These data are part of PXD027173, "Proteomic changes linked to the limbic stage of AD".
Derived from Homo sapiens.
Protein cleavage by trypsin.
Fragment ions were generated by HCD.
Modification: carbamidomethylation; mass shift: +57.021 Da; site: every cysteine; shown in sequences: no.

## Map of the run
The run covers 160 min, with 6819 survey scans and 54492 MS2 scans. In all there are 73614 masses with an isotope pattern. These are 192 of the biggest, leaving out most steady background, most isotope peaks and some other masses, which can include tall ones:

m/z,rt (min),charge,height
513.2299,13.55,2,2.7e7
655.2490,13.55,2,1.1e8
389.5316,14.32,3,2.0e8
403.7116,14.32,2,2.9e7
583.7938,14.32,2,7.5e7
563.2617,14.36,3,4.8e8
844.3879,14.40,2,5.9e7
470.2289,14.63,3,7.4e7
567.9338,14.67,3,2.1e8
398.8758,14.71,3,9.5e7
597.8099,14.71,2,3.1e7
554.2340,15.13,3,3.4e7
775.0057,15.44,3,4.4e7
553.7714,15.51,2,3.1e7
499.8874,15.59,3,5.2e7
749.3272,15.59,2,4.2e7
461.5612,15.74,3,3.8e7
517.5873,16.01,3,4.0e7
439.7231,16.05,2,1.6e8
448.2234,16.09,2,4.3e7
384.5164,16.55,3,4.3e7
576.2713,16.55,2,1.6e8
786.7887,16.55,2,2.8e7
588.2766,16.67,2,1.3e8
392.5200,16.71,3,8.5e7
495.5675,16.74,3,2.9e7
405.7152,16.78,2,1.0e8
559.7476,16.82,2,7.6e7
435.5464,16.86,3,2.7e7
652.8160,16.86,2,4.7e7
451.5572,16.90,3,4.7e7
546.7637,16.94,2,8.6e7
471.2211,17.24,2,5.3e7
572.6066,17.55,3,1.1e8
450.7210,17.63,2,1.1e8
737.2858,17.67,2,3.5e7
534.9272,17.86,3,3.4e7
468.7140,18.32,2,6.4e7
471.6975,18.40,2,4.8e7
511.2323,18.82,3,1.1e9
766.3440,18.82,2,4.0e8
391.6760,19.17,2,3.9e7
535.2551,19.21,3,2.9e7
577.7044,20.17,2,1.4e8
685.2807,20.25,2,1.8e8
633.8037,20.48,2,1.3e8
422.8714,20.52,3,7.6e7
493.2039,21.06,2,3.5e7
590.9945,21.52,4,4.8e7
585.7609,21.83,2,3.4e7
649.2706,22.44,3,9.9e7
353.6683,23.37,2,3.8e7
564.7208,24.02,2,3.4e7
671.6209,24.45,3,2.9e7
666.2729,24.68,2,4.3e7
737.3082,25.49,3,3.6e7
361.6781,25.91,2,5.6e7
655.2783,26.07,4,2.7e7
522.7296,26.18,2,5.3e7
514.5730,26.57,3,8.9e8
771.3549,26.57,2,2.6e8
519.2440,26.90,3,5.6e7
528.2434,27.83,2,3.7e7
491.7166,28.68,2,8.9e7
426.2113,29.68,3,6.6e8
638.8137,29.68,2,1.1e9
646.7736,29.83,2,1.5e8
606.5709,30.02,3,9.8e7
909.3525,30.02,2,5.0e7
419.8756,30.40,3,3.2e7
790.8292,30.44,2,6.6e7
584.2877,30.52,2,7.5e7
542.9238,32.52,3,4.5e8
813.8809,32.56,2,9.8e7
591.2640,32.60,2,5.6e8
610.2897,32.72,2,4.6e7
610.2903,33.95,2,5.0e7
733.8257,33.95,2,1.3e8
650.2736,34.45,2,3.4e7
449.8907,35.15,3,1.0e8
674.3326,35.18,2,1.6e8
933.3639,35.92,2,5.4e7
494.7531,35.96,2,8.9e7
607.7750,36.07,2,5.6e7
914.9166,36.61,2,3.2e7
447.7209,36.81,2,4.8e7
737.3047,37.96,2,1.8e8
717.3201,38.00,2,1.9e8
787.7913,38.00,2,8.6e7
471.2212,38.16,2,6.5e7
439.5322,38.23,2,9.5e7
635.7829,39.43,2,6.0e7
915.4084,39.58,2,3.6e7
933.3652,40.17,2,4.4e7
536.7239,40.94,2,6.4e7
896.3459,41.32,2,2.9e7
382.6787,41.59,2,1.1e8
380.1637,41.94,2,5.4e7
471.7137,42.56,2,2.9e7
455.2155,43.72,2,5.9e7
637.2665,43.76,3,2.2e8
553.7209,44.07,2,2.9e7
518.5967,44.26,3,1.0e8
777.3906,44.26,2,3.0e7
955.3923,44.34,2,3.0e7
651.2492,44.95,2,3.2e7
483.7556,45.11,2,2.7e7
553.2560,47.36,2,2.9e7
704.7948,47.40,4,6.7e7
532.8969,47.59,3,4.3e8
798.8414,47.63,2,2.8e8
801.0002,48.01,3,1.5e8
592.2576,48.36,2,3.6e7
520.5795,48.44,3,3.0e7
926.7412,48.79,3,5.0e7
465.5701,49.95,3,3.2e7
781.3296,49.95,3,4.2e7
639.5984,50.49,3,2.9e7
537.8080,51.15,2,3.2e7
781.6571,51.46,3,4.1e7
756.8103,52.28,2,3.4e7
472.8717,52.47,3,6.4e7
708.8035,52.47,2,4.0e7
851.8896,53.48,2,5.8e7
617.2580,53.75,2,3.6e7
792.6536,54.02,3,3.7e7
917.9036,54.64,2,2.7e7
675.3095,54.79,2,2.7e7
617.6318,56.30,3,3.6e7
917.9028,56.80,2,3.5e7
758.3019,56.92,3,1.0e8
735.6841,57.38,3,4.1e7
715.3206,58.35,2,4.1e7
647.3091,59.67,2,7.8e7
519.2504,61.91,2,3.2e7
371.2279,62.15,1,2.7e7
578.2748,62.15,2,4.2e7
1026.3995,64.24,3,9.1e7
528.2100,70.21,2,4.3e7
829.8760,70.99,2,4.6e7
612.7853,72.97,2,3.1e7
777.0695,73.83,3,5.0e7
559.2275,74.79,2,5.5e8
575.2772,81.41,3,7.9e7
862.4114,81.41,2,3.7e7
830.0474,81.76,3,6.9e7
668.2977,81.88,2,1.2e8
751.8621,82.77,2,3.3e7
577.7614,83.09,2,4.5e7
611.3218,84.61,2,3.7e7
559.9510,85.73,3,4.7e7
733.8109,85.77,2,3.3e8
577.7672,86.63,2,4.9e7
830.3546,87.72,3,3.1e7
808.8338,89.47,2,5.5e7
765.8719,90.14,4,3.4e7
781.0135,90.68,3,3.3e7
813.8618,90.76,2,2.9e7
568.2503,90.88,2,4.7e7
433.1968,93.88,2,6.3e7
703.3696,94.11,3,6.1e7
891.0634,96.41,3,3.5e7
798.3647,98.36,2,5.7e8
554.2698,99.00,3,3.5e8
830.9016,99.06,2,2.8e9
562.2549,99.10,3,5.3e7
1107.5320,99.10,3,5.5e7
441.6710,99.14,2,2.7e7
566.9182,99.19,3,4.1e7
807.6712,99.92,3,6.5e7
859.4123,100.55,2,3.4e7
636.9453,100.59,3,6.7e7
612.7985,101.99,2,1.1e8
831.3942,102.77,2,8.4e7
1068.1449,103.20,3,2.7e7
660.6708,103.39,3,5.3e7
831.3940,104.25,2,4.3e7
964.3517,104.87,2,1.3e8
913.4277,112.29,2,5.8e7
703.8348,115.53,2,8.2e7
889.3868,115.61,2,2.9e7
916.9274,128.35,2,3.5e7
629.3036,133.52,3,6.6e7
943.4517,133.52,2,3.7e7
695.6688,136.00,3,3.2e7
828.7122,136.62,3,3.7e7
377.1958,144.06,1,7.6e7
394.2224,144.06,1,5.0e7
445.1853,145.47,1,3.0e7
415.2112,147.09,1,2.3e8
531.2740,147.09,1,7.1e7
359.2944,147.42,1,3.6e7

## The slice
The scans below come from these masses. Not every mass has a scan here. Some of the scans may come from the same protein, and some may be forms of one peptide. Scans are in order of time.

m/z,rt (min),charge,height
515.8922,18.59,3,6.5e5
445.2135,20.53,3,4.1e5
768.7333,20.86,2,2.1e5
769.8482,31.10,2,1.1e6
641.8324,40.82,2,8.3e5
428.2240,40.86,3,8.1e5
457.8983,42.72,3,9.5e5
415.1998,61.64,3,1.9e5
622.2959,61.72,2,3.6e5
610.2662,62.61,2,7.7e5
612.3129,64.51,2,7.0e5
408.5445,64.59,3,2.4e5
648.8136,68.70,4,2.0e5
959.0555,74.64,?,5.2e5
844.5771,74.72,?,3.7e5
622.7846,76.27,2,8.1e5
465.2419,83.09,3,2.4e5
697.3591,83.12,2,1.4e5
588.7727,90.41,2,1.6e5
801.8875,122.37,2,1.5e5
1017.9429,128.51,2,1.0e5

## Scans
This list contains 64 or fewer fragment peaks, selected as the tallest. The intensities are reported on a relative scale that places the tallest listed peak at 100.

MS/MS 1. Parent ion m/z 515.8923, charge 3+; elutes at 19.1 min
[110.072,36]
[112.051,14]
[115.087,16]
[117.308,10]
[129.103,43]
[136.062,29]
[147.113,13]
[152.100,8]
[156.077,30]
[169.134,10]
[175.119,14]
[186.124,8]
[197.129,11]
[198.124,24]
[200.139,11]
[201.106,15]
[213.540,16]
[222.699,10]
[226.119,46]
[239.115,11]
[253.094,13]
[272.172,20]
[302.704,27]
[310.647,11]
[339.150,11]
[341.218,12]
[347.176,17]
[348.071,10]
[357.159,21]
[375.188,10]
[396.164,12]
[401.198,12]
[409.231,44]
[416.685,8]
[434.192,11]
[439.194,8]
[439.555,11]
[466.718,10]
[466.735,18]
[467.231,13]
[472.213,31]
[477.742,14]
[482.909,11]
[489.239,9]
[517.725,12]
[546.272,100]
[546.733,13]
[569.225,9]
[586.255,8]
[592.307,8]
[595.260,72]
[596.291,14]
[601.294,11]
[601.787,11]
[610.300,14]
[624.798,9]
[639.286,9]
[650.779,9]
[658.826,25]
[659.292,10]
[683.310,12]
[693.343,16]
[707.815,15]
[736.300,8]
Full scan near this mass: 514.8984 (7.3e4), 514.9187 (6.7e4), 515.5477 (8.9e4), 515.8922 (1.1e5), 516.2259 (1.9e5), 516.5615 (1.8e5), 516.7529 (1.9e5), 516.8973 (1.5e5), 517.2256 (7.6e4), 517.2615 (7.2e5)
Leading candidate: MPQPSSGRES[+79.9663]PRH
Reliability: strong
Source protein: NADH dehydrogenase [ubiquinone] flavoprotein 3, mitochondrial (NDUFV3, P56181)
Fragment assignments: 546.272 = y10-H3PO4 2+ | 595.260 = y10 2+ | 409.231 = y3 | 110.072 = immonium H | 472.213 = y12 3+ | 156.077 = y1 | 658.826 = y12-H3PO4 2+ | 357.159 = b3 | 707.815 = y12 2+ | 201.106 = a2 | 610.300 = y11-H3PO4 2+ | 546.733 = y9 2+ | 339.150 = b3-H2O | 659.292 = y11 2+ | 650.779 = y11-NH3 2+ | 569.225 = b10 2+ | 586.255 = y10-H2O 2+

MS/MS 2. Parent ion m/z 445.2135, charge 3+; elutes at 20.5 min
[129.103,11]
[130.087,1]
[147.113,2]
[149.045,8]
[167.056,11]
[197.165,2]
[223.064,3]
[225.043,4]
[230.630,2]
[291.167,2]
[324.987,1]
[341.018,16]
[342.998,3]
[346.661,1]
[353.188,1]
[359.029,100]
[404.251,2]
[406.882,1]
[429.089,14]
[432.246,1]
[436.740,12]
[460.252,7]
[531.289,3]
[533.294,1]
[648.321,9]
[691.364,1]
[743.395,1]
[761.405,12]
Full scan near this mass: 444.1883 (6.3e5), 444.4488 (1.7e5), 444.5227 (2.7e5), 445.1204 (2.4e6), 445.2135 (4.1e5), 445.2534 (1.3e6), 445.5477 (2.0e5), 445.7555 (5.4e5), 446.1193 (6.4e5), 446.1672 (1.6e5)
Leading candidate: AKNS[+79.9663]PPQAPSTR
Reliability: weak
Source protein: Serine/threonine-protein kinase 11-interacting protein (STK11IP, Q8N1F8), if the peptide is right
Fragment assignments: 460.252 = y4 | 531.289 = y5 | 230.630 = y4 2+ | 353.188 = b7-H3PO4 2+
Further peaks fit a co-eluting peptide: KLDELGSK [z=2] - 147.113 = y1 | 291.167 = y3 | 404.251 = y4 | 533.294 = y5 | 648.321 = y6 | 743.395 = b7 | 761.405 = y7

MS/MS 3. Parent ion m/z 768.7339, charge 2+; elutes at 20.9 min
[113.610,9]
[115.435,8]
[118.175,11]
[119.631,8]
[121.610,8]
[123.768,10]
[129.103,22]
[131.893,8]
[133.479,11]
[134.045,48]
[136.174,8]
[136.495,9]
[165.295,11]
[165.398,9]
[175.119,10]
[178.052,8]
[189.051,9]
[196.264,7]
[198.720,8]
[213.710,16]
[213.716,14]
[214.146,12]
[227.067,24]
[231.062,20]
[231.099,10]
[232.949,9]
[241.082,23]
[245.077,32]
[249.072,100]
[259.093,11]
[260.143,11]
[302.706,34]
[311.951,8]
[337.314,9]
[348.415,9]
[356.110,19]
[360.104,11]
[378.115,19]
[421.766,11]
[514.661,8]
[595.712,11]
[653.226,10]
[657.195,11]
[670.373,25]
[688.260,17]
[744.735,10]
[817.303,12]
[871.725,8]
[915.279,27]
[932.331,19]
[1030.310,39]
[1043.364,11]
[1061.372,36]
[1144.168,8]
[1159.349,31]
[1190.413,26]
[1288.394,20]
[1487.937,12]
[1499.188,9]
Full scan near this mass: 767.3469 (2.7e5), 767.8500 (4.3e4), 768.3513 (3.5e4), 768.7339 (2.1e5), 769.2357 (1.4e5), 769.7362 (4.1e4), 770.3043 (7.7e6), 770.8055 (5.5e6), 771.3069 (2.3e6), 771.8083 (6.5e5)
Leading candidate: MKDS[+79.9663]DEEDEEDD
Reliability: very strong
Source protein: Calcium-dependent secretion activator 1 (CADPS, Q9ULU8)
Fragment assignments: 249.072 = y2 | 134.045 = y1 | 1030.310 = b8 | 1061.372 = b9-H3PO4 | 245.077 = internal-DE | 1159.349 = b9 | 915.279 = b7 | 1190.413 = b10-H3PO4 | 227.067 = internal-DE-H2O | 241.082 = internal-EE-H2O | 231.062 = y2-H2O | 1288.394 = b10 | 932.331 = b8-H3PO4 | 378.115 = y3 | 688.260 = b6-H3PO4 | 817.303 = b7-H3PO4 | 595.712 = b10-H3PO4 2+ | 657.195 = b5 | 360.104 = y3-H2O | 259.093 = internal-EE | 260.143 = b2 | 231.099 = internal-EE-CO | 653.226 = b11-H3PO4 2+

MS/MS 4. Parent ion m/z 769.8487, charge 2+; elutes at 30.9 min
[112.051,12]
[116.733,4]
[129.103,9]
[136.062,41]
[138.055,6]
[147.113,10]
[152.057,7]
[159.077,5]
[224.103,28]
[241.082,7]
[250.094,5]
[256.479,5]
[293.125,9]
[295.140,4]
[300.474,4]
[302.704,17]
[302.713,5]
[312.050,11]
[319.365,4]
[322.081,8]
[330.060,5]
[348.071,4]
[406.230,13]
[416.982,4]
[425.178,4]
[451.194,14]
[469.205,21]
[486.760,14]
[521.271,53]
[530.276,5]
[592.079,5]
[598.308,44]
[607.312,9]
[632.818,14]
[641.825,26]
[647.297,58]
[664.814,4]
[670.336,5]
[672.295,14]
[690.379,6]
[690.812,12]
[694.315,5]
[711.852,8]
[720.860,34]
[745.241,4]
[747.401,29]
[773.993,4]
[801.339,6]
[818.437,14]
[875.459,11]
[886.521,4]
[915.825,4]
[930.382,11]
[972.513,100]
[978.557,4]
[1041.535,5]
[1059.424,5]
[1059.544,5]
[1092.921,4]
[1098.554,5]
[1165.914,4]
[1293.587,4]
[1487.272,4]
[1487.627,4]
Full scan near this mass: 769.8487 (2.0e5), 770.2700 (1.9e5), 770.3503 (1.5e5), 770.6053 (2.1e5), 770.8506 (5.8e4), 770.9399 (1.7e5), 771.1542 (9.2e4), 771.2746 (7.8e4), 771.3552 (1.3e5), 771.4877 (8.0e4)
Leading candidate: TGSPGS[+79.9663]PGAGGVQSTAK
Reliability: very strong
Source protein: Cytoplasmic dynein 1 light intermediate chain 2 (DYNC1LI2, O43237)
Fragment assignments: 972.513 = y11 | 647.297 = y14 2+ | 521.271 = y12-H3PO4 2+ | 598.308 = y14-H3PO4 2+ | 720.860 = parent-H3PO4 2+ | 747.401 = y8 | 641.825 = y15-H3PO4 2+ | 469.205 = b6-H3PO4 | 486.760 = y11 2+ | 818.437 = y9 | 406.230 = y4 | 690.812 = y15 2+ | 875.459 = y10 | 147.113 = y1 | 129.103 = y1-H2O | 322.081 = internal-PGS[+79.9663] | 690.379 = y7 | 159.077 = b2 | 1041.535 = y12-H3PO4 | 1098.554 = y13-H3PO4 | 670.336 = y16-H3PO4 2+ | 694.315 = b9-H3PO4 | 1293.587 = y14

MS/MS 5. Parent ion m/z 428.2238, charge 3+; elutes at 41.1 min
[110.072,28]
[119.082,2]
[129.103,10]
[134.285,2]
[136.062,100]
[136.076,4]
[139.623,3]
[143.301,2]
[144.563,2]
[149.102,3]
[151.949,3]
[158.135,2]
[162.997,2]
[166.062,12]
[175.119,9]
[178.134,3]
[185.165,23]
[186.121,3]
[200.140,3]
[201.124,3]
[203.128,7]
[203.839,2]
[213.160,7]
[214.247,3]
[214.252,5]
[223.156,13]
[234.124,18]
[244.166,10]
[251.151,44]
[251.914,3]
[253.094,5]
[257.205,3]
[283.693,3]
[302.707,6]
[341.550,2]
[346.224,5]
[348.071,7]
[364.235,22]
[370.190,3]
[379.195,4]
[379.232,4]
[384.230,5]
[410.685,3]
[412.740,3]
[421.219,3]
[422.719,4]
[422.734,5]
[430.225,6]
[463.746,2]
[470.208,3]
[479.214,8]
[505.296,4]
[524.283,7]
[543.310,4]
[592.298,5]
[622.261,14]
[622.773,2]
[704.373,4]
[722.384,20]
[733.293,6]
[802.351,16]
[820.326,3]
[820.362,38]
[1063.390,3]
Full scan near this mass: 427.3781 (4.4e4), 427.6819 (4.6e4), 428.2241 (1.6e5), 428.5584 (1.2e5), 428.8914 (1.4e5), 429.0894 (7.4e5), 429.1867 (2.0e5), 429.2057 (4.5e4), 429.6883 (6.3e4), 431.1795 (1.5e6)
Leading candidate: VILHPTPNS[+79.9663]PK
Reliability: very strong
Source protein: Calcium-dependent secretion activator 1 (CADPS, Q9ULU8)
Fragment assignments: 820.362 = y7 | 110.072 = immonium H | 185.165 = a2 | 364.235 = internal-ILH | 722.384 = y7-H3PO4 | 802.351 = y7-H2O | 622.261 = y5 | 244.166 = y2 | 129.103 = y1-H2O | 479.214 = y8 2+ | 524.283 = y5-H3PO4 | 213.160 = b2 | 430.225 = y8-H3PO4 2+ | 592.298 = y10 2+ | 543.310 = y10-H3PO4 2+ | 470.208 = y8-H2O 2+ | 410.685 = y7 2+

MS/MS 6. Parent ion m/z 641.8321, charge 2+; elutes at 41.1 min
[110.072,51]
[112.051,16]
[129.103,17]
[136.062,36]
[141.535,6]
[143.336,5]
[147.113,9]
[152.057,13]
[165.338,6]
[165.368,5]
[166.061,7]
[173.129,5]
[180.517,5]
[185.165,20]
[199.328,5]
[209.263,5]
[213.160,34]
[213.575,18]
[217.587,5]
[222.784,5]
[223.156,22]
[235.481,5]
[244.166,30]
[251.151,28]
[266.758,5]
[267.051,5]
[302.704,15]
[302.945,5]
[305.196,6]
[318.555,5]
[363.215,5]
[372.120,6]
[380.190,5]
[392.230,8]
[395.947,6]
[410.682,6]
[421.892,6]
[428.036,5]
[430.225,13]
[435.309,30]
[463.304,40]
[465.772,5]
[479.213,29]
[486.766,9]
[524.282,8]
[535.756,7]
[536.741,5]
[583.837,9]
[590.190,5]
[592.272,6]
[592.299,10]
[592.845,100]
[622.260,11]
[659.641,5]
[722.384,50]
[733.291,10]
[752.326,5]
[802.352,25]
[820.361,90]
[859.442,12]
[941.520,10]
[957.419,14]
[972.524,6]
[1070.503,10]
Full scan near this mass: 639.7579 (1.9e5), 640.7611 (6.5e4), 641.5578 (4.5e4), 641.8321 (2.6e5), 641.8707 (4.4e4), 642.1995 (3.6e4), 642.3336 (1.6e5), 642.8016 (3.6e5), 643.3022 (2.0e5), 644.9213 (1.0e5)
The same neutral mass as scan 5, in a different charge state and at about the same time. The peaks in common include scan 5's b2, y2, y5, y7, y7 2+, y8 2+ and y10 2+.
Leading candidate: VILHPTPNS[+79.9663]PK
Reliability: very strong
Source protein: Calcium-dependent secretion activator 1 (CADPS, Q9ULU8)
Fragment assignments: 592.845 = parent-H3PO4 2+ | 820.361 = y7 | 110.072 = immonium H | 722.384 = y7-H3PO4 | 463.304 = b4 | 213.160 = b2 | 435.309 = a4 | 244.166 = y2 | 479.213 = y8 2+ | 251.151 = internal-LH | 802.352 = y7-H2O | 223.156 = internal-LH-CO | 185.165 = a2 | 129.103 = y1-H2O | 957.419 = y8 | 430.225 = y8-H3PO4 2+ | 859.442 = y8-H3PO4 | 622.260 = y5 | 592.299 = y10 2+ | 941.520 = b9-H3PO4 | 1070.503 = y9 | 147.113 = y1 | 486.766 = y9-H3PO4 2+ | 524.282 = y5-H3PO4 | 535.756 = y9 2+ | 972.524 = y9-H3PO4 | 410.682 = y7 2+

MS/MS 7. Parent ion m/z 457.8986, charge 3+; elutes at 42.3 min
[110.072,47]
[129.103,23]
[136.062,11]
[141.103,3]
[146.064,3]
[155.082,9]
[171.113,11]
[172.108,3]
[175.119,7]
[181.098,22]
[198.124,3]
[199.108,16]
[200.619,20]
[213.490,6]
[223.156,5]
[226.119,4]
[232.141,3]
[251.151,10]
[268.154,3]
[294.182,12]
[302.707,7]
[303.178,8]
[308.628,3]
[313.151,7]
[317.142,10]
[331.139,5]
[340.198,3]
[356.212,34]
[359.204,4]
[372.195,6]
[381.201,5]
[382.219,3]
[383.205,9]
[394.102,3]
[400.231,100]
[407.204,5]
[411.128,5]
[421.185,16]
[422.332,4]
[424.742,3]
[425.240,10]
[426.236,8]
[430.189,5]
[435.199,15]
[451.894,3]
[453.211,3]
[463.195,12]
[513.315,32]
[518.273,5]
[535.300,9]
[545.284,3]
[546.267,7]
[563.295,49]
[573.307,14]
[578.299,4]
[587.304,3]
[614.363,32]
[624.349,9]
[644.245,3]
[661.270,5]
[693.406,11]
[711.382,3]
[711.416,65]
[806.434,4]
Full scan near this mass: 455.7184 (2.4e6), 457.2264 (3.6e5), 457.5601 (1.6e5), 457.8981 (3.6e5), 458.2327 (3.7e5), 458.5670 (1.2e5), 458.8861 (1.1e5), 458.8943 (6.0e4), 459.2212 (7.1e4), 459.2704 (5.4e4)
Leading candidate: KS[+79.9663]DLHPTLPAGR
Reliability: very strong
Source protein: Cell cycle control protein 50A (TMEM30A, Q9NV96)
Fragment assignments: 400.231 = y4 | 711.416 = y7 | 563.295 = b5-H3PO4 | 110.072 = immonium H | 356.212 = y7 2+ | 614.363 = y6 | 513.315 = y5 | 181.098 = internal-PT-H2O | 200.619 = y4 2+ | 199.108 = internal-PT | 421.185 = b7-H2O 2+ | 573.307 = y11-H3PO4 2+ | 693.406 = y7-H2O | 171.113 = internal-PT-CO | 251.151 = internal-LH | 425.240 = parent-H3PO4 3+ | 383.205 = y4-NH3 | 303.178 = y3 | 426.236 = b4-H3PO4 | 175.119 = y1 | 313.151 = b3-H3PO4 | 331.139 = b5 2+ | 223.156 = internal-LH-CO | 430.189 = b7 2+ | 381.201 = b7-H3PO4 2+ | 661.270 = b5 | 411.128 = b3 | 226.119 = internal-PAG | 232.141 = y2 | 198.124 = b2-H3PO4 | 451.894 = parent-H2O 3+ | 382.219 = y4-H2O | 424.742 = y8 2+ | 644.245 = b5-NH3 | 394.102 = b3-NH3

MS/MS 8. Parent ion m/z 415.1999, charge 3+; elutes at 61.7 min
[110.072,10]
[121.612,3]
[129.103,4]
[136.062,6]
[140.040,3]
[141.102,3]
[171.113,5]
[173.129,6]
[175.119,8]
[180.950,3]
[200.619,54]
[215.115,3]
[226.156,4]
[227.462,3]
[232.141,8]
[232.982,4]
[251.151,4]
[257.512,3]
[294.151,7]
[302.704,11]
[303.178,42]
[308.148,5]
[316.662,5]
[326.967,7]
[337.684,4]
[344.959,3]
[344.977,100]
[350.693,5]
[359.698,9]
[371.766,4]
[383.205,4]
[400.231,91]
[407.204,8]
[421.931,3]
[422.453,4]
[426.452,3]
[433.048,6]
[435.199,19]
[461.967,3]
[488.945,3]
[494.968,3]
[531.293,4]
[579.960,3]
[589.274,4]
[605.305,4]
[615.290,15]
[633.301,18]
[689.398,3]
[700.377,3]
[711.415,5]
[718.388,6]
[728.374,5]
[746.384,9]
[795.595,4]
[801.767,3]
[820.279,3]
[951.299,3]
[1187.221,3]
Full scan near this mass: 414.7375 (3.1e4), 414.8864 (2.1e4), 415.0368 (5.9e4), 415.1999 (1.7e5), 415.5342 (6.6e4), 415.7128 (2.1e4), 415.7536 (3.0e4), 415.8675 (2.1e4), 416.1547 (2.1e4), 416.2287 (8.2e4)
Compared with scan 7, the neutral mass is about 128.10 Da lighter. The peaks in common include scan 7's y1, y2, y3, y4, y4 2+ and y7.
Leading candidate: S[+79.9663]DLHPTLPAGR
Reliability: very strong
Source protein: Cell cycle control protein 50A (TMEM30A, Q9NV96)
Fragment assignments: 400.231 = y4 | 200.619 = y4 2+ | 303.178 = y3 | 435.199 = b4-H3PO4 | 633.301 = b6-H3PO4 | 110.072 = immonium H | 746.384 = b7-H3PO4 | 232.141 = y2 | 175.119 = y1 | 711.415 = y7 | 383.205 = y4-NH3 | 251.151 = internal-LH | 215.115 = y2-NH3

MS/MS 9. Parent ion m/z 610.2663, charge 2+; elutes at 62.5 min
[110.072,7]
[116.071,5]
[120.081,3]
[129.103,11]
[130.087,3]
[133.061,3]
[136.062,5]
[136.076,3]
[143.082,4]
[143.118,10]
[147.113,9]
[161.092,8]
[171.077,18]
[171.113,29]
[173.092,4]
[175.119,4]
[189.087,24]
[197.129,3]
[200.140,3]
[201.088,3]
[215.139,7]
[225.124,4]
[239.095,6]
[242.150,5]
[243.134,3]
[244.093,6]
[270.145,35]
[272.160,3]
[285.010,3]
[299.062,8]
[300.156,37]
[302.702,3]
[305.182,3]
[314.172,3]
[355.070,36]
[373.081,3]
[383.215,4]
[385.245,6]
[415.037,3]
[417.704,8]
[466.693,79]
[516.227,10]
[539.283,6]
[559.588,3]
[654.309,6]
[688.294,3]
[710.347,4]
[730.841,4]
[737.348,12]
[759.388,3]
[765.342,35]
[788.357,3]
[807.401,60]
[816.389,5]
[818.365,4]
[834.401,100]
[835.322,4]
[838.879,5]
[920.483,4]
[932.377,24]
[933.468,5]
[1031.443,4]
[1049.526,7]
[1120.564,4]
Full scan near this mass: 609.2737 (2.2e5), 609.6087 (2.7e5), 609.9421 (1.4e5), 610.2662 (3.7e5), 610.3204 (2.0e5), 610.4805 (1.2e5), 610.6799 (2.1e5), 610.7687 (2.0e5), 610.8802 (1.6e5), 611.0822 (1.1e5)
Leading candidate: STVPT[+79.9663]DFSSAK
Reliability: strong
Alternative assignments: STVPTDFS[+79.9663]SAK - very weak
Same sequence; the site is what is uncertain.
Source protein: Leukocyte surface antigen CD47 (CD47, Q08722)
Fragment assignments (first sequence): 834.401 = y8-H3PO4 | 466.693 = y8 2+ | 270.145 = y5 2+ | 189.087 = b2 | 932.377 = y8 | 171.077 = b2-H2O | 737.348 = y7-H3PO4 | 129.103 = y1-H2O | 516.227 = y9 2+ | 147.113 = y1 | 161.092 = a2 | 417.704 = y8-H3PO4 2+ | 539.283 = y5 | 654.309 = y6 | 933.468 = y9-H3PO4 | 835.322 = y7 | 1031.443 = y9 | 120.081 = immonium F | 130.087 = y1-NH3 | 305.182 = y3 | 197.129 = internal-VP | 200.140 = y2-H2O
Further peaks fit a co-eluting peptide: VAEIPFNSTNK [z=2] - 171.113 = b2 | 300.156 = b3 | 710.347 = y6 | 807.401 = y7 | 920.483 = y8 | 1049.526 = y9 | 1120.564 = y10

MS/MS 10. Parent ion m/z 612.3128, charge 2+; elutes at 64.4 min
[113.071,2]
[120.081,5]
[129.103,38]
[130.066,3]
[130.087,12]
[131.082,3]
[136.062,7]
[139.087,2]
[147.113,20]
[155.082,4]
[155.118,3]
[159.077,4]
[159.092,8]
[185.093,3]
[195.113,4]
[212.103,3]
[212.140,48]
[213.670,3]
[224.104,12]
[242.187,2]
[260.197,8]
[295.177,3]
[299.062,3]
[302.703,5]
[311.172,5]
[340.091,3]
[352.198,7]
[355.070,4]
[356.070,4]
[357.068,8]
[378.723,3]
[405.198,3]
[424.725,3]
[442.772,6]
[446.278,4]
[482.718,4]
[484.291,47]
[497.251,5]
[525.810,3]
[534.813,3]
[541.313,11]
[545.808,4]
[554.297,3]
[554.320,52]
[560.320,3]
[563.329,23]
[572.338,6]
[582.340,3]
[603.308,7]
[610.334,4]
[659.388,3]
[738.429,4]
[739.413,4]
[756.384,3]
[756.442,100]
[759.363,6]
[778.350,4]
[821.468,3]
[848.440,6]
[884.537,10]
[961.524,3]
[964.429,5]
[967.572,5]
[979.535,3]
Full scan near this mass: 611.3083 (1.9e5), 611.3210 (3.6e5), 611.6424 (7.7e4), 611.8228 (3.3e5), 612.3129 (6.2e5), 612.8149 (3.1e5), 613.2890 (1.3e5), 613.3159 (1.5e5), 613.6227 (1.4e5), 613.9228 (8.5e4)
Leading candidate: GTT[+79.9663]KPVNWLK
Reliability: very strong
Source protein: Cell cycle control protein 50A (TMEM30A, Q9NV96)
Fragment assignments: 756.442 = y6 | 484.291 = y8-H3PO4 2+ | 129.103 = y1-H2O | 563.329 = parent-H3PO4 2+ | 147.113 = y1 | 130.087 = y1-NH3 | 884.537 = y7 | 260.197 = y2 | 159.092 = immonium W | 603.308 = parent-H2O 2+ | 442.772 = y7 2+ | 967.572 = y8-H3PO4 | 497.251 = internal-PVNW | 311.172 = internal-PVN | 964.429 = b8 | 446.278 = y3 | 610.334 = internal-PVNWL | 159.077 = b2 | 778.350 = b7 | 739.413 = y6-NH3 | 482.718 = b8 2+ | 560.320 = y4 | 131.082 = a2 | 659.388 = y5 | 979.535 = b9-H3PO4 | 378.723 = y6 2+ | 340.091 = b3 | 534.813 = y9-H3PO4 2+ | 242.187 = y2-H2O

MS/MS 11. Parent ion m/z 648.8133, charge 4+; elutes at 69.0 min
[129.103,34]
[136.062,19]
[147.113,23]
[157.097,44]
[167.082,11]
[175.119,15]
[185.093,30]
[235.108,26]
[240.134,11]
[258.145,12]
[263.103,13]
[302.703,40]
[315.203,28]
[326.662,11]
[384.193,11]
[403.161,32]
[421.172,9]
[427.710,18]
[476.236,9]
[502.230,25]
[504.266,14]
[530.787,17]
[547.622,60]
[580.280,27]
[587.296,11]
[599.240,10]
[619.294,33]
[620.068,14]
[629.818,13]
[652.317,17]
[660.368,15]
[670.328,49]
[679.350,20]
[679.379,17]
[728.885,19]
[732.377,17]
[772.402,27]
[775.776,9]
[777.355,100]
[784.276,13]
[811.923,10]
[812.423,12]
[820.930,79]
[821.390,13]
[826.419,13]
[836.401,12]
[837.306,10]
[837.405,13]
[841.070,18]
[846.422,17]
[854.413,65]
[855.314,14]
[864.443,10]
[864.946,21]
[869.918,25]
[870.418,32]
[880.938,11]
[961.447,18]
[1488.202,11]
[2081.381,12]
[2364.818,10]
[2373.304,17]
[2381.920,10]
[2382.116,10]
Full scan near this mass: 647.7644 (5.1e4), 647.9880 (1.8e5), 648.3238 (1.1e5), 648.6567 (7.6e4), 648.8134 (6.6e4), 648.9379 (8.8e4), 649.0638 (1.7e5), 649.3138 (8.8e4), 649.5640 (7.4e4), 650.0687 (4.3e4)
Leading candidate: AGGGRPSSPSPSVVS[+79.9663]EKEKEELER
Reliability: strong
Source protein: Calcium-dependent secretion activator 1 (CADPS, Q9ULU8)
Fragment assignments: 820.930 = y14-H3PO4 2+ | 854.413 = b10 | 670.328 = b8 | 870.418 = y14 2+ isotope | 580.280 = y14 3+ | 772.402 = y13-H3PO4 2+ | 869.918 = y14 2+ | 864.946 = y15-H3PO4 2+ isotope | 679.350 = y11-H3PO4 2+ | 728.885 = y12-H3PO4 2+ | 841.070 = y23 3+ | 427.710 = b10 2+ | 530.787 = y8 2+ | 652.317 = b8-H2O | 846.422 = b18-H3PO4 2+ | 175.119 = y1 | 629.818 = y10-H3PO4 2+ | 821.390 = y13 2+ | 826.419 = a10 | 837.405 = b10-H2O isotope | 836.401 = b10-H2O | 326.662 = b8-H2O 2+ | 384.193 = b9 2+ | 864.443 = y15-H3PO4 2+ | 476.236 = b11 2+

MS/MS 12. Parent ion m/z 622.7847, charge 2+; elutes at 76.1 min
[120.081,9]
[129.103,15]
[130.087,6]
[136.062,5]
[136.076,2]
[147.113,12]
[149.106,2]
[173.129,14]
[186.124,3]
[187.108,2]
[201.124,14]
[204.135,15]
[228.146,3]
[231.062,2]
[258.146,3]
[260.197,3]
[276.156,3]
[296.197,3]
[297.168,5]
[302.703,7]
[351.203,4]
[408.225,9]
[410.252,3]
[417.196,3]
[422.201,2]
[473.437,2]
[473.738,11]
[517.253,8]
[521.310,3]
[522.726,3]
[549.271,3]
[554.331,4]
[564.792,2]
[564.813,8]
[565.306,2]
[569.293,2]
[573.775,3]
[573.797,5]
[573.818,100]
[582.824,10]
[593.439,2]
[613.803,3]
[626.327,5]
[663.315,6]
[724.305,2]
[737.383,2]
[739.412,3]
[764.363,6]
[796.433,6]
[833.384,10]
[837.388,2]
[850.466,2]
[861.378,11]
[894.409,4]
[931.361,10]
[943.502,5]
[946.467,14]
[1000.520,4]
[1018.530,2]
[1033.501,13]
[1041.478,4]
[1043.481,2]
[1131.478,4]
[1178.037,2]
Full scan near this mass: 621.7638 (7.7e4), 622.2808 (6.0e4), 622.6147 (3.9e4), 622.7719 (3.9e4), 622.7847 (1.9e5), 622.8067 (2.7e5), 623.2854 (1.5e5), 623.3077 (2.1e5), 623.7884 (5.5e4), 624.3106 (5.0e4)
Leading candidate: LSLS[+79.9663]TNCIEK
Reliability: very strong
Source protein: Dynein axonemal light chain 1 (DNAL1, Q4LDG9)
Fragment assignments: 129.103 = y1-H2O | 946.467 = y8-H3PO4 | 201.124 = b2 | 173.129 = a2 | 1033.501 = y9-H3PO4 | 147.113 = y1 | 473.738 = y8-H3PO4 2+ | 833.384 = y7-H3PO4 | 931.361 = y7 | 517.253 = y9-H3PO4 2+ | 764.363 = y6 | 130.087 = y1-NH3 | 663.315 = y5 | 573.797 = parent-H3PO4 2+ | 1131.478 = y9 | 549.271 = y4 | 522.726 = y8 2+ | 296.197 = b3-H2O | 276.156 = y2 | 417.196 = y7-H3PO4 2+ | 258.146 = y2-H2O

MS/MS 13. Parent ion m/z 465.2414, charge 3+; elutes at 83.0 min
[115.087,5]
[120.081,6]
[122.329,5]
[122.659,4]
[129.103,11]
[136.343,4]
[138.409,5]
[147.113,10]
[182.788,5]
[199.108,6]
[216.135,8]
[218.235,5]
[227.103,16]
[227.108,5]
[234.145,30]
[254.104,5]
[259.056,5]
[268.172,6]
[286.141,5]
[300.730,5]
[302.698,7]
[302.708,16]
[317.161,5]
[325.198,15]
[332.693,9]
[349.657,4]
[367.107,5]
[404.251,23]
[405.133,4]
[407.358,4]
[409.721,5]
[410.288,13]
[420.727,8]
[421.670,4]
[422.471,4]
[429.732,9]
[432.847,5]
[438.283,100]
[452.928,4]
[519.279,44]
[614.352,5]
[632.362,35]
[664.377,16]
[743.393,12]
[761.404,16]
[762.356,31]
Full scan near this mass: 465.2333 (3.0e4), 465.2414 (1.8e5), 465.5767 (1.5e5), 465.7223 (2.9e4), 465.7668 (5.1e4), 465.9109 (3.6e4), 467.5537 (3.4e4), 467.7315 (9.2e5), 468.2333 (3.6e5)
Leading candidate: VRS[+79.9663]LPEIDGLSK
Reliability: very strong
Source protein: Calcium-dependent secretion activator 1 (CADPS, Q9ULU8) (or a close relative)
Fragment assignments: 438.283 = b4-H3PO4 | 519.279 = y5 | 632.362 = y6 | 762.356 = b6 | 234.145 = y2 | 404.251 = y4 | 664.377 = b6-H3PO4 | 227.103 = internal-PE | 761.404 = y7 | 325.198 = b3-H3PO4 | 743.393 = y7-H2O | 129.103 = y1-H2O | 147.113 = y1 | 332.693 = b6-H3PO4 2+ | 429.732 = y8 2+ | 216.135 = y2-H2O | 420.727 = y8-H2O 2+ | 199.108 = internal-PE-CO | 268.172 = b5-H3PO4 2+ | 317.161 = b5 2+ | 614.352 = y6-H2O | 286.141 = internal-IDG

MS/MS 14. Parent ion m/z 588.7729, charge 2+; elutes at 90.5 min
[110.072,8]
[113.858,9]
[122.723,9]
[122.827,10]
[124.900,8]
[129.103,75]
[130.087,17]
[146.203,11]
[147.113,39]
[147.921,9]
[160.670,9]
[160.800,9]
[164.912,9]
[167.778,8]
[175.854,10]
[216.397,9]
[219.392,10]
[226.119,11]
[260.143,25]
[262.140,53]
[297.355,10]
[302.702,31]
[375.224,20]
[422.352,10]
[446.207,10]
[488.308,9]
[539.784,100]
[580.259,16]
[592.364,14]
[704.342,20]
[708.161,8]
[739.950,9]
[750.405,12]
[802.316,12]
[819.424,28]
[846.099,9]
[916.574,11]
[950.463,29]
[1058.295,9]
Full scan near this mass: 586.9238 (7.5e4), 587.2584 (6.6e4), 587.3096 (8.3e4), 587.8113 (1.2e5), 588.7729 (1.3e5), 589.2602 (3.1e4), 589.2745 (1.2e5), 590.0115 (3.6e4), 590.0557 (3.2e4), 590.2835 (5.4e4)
Leading candidate: KMS[+79.9663]FDIIDK
Reliability: very strong
Source protein: SURP and G-patch domain-containing protein 2 (SUGP2, Q8IX01)
Fragment assignments: 539.784 = parent-H3PO4 2+ | 129.103 = y1-H2O | 262.140 = y2 | 147.113 = y1 | 950.463 = y8-H3PO4 | 819.424 = y7-H3PO4 | 260.143 = b2 | 375.224 = y3 | 704.342 = b6-H3PO4 | 130.087 = y1-NH3 | 580.259 = parent-NH3 2+ | 802.316 = b6 | 750.405 = y6 | 488.308 = y4

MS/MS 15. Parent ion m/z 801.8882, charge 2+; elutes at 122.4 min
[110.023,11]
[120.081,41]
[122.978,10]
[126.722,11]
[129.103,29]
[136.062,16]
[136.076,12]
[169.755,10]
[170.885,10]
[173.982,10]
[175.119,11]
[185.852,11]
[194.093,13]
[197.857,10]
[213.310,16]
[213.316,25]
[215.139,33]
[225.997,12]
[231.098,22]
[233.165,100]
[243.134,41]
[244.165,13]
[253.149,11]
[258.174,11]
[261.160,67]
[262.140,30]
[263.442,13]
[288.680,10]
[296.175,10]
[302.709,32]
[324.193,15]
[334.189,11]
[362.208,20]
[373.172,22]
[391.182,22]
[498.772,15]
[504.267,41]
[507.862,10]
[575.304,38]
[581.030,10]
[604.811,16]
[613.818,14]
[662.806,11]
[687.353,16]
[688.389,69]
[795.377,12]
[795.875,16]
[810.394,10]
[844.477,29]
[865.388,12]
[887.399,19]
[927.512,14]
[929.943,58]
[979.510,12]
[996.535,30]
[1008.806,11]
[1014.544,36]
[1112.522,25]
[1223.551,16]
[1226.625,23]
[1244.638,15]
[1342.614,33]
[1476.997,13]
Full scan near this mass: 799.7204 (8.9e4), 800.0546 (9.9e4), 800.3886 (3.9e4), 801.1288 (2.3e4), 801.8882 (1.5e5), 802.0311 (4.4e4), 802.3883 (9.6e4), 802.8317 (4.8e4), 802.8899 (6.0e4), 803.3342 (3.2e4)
Leading candidate: LFTEST[+79.9663]GVLALEDK
Reliability: strong
Alternative assignments: LFTES[+79.9663]TGVLALEDK - very weak
Same sequence; the site is what is uncertain.
Source protein: Calcium-dependent secretion activator 1 (CADPS, Q9ULU8) (or a close relative)
Fragment assignments (first sequence): 233.165 = a2 | 688.389 = y6 | 261.160 = b2 | 120.081 = immonium F | 243.134 = internal-LE | 504.267 = y4 | 575.304 = y5 | 1014.544 = y10-H3PO4 | 1342.614 = y12 | 215.139 = internal-LE-CO | 262.140 = y2 | 844.477 = y8 | 129.103 = y1-H2O | 1112.522 = y10 | 373.172 = y3-H2O | 391.182 = y3 | 231.098 = internal-TE | 362.208 = b3 | 1223.551 = y11-H2O | 1244.638 = y12-H3PO4 | 927.512 = y9-H3PO4 | 662.806 = y12-H2O 2+

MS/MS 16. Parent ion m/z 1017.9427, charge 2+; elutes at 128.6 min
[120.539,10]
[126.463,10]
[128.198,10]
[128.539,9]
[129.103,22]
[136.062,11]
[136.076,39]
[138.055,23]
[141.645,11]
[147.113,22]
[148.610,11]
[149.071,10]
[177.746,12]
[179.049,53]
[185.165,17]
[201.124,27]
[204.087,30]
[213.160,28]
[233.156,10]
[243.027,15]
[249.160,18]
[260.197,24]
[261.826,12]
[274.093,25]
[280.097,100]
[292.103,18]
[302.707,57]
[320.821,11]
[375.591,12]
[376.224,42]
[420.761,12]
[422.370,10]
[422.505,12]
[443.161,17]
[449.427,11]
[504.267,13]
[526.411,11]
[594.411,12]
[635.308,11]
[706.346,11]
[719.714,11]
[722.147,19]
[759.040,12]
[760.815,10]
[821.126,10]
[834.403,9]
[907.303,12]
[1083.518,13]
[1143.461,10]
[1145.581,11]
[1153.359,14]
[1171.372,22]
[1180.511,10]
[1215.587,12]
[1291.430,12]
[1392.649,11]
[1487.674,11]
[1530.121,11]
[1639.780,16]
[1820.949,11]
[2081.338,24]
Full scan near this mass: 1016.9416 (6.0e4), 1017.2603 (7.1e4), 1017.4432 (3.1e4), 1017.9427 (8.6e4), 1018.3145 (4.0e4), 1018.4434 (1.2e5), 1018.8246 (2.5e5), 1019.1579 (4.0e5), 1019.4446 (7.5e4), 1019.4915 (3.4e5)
Leading candidate: VLYLSAFTS[+79.9663]KDEGTYTC
Reliability: weak
Alternative assignments: VLYLSAFT[+79.9663]SKDEGTYTC - very weak; VLYLSAFTSKDEGT[+79.9663]YTC - very weak
Same sequence; the site is what is uncertain.
Source protein: Thy-1 membrane glycoprotein (THY1, P04216), if the peptide is right
Fragment assignments (first sequence): 280.097 = y2 | 179.049 = y1 | 376.224 = b3 | 136.076 = immonium Y | 213.160 = b2 | 443.161 = y3 | 185.165 = a2 | 1143.461 = y10-H3PO4

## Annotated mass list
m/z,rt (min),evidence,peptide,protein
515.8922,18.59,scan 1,MPQPSSGRES[+79.9663]PRH,NDUFV3
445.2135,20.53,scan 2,AKNS[+79.9663]PPQAPSTR (uncertain),"STK11IP, if the peptide is right"
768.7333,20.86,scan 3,MKDS[+79.9663]DEEDEEDD,CADPS
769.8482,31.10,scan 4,TGSPGS[+79.9663]PGAGGVQSTAK,DYNC1LI2
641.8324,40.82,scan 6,VILHPTPNS[+79.9663]PK,CADPS
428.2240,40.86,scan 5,VILHPTPNS[+79.9663]PK,CADPS
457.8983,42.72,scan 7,KS[+79.9663]DLHPTLPAGR,TMEM30A
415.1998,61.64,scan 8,S[+79.9663]DLHPTLPAGR,TMEM30A
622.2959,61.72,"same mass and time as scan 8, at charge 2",S[+79.9663]DLHPTLPAGR,TMEM30A
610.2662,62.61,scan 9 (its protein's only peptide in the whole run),STVPT[+79.9663]DFSSAK (site uncertain),CD47 (rests on one peptide)
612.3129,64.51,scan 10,GTT[+79.9663]KPVNWLK,TMEM30A
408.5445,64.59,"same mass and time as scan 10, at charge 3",GTT[+79.9663]KPVNWLK,TMEM30A
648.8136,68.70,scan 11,AGGGRPSSPSPSVVS[+79.9663]EKEKEELER,CADPS
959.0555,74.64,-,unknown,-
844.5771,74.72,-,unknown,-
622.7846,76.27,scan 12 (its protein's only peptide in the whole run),LSLS[+79.9663]TNCIEK,DNAL1 (rests on one peptide)
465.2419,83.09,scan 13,VRS[+79.9663]LPEIDGLSK,CADPS (or a close relative)
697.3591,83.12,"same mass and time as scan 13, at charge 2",VRS[+79.9663]LPEIDGLSK,CADPS (or a close relative)
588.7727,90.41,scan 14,KMS[+79.9663]FDIIDK,SUGP2
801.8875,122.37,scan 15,LFTEST[+79.9663]GVLALEDK (site uncertain),CADPS (or a close relative)
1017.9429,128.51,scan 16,VLYLSAFTS[+79.9663]KDEGTYTC (only a guess),"THY1, if the peptide is right"

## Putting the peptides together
- Scans 3, 5, 6, 11, 13 and 15: 5 peptides of Calcium-dependent secretion activator 1 (CADPS, Q9ULU8). These scans cover residues 84-107, 219-230, 462-475, 480-490 and 1342-1353 of its 1353 residues. 2 of the peptides could also come from a close relative.
- Scans 7, 8 and 10: 3 peptides of Cell cycle control protein 50A (TMEM30A, Q9NV96). These scans cover residues 229-238 and 279-290 of its 361 residues.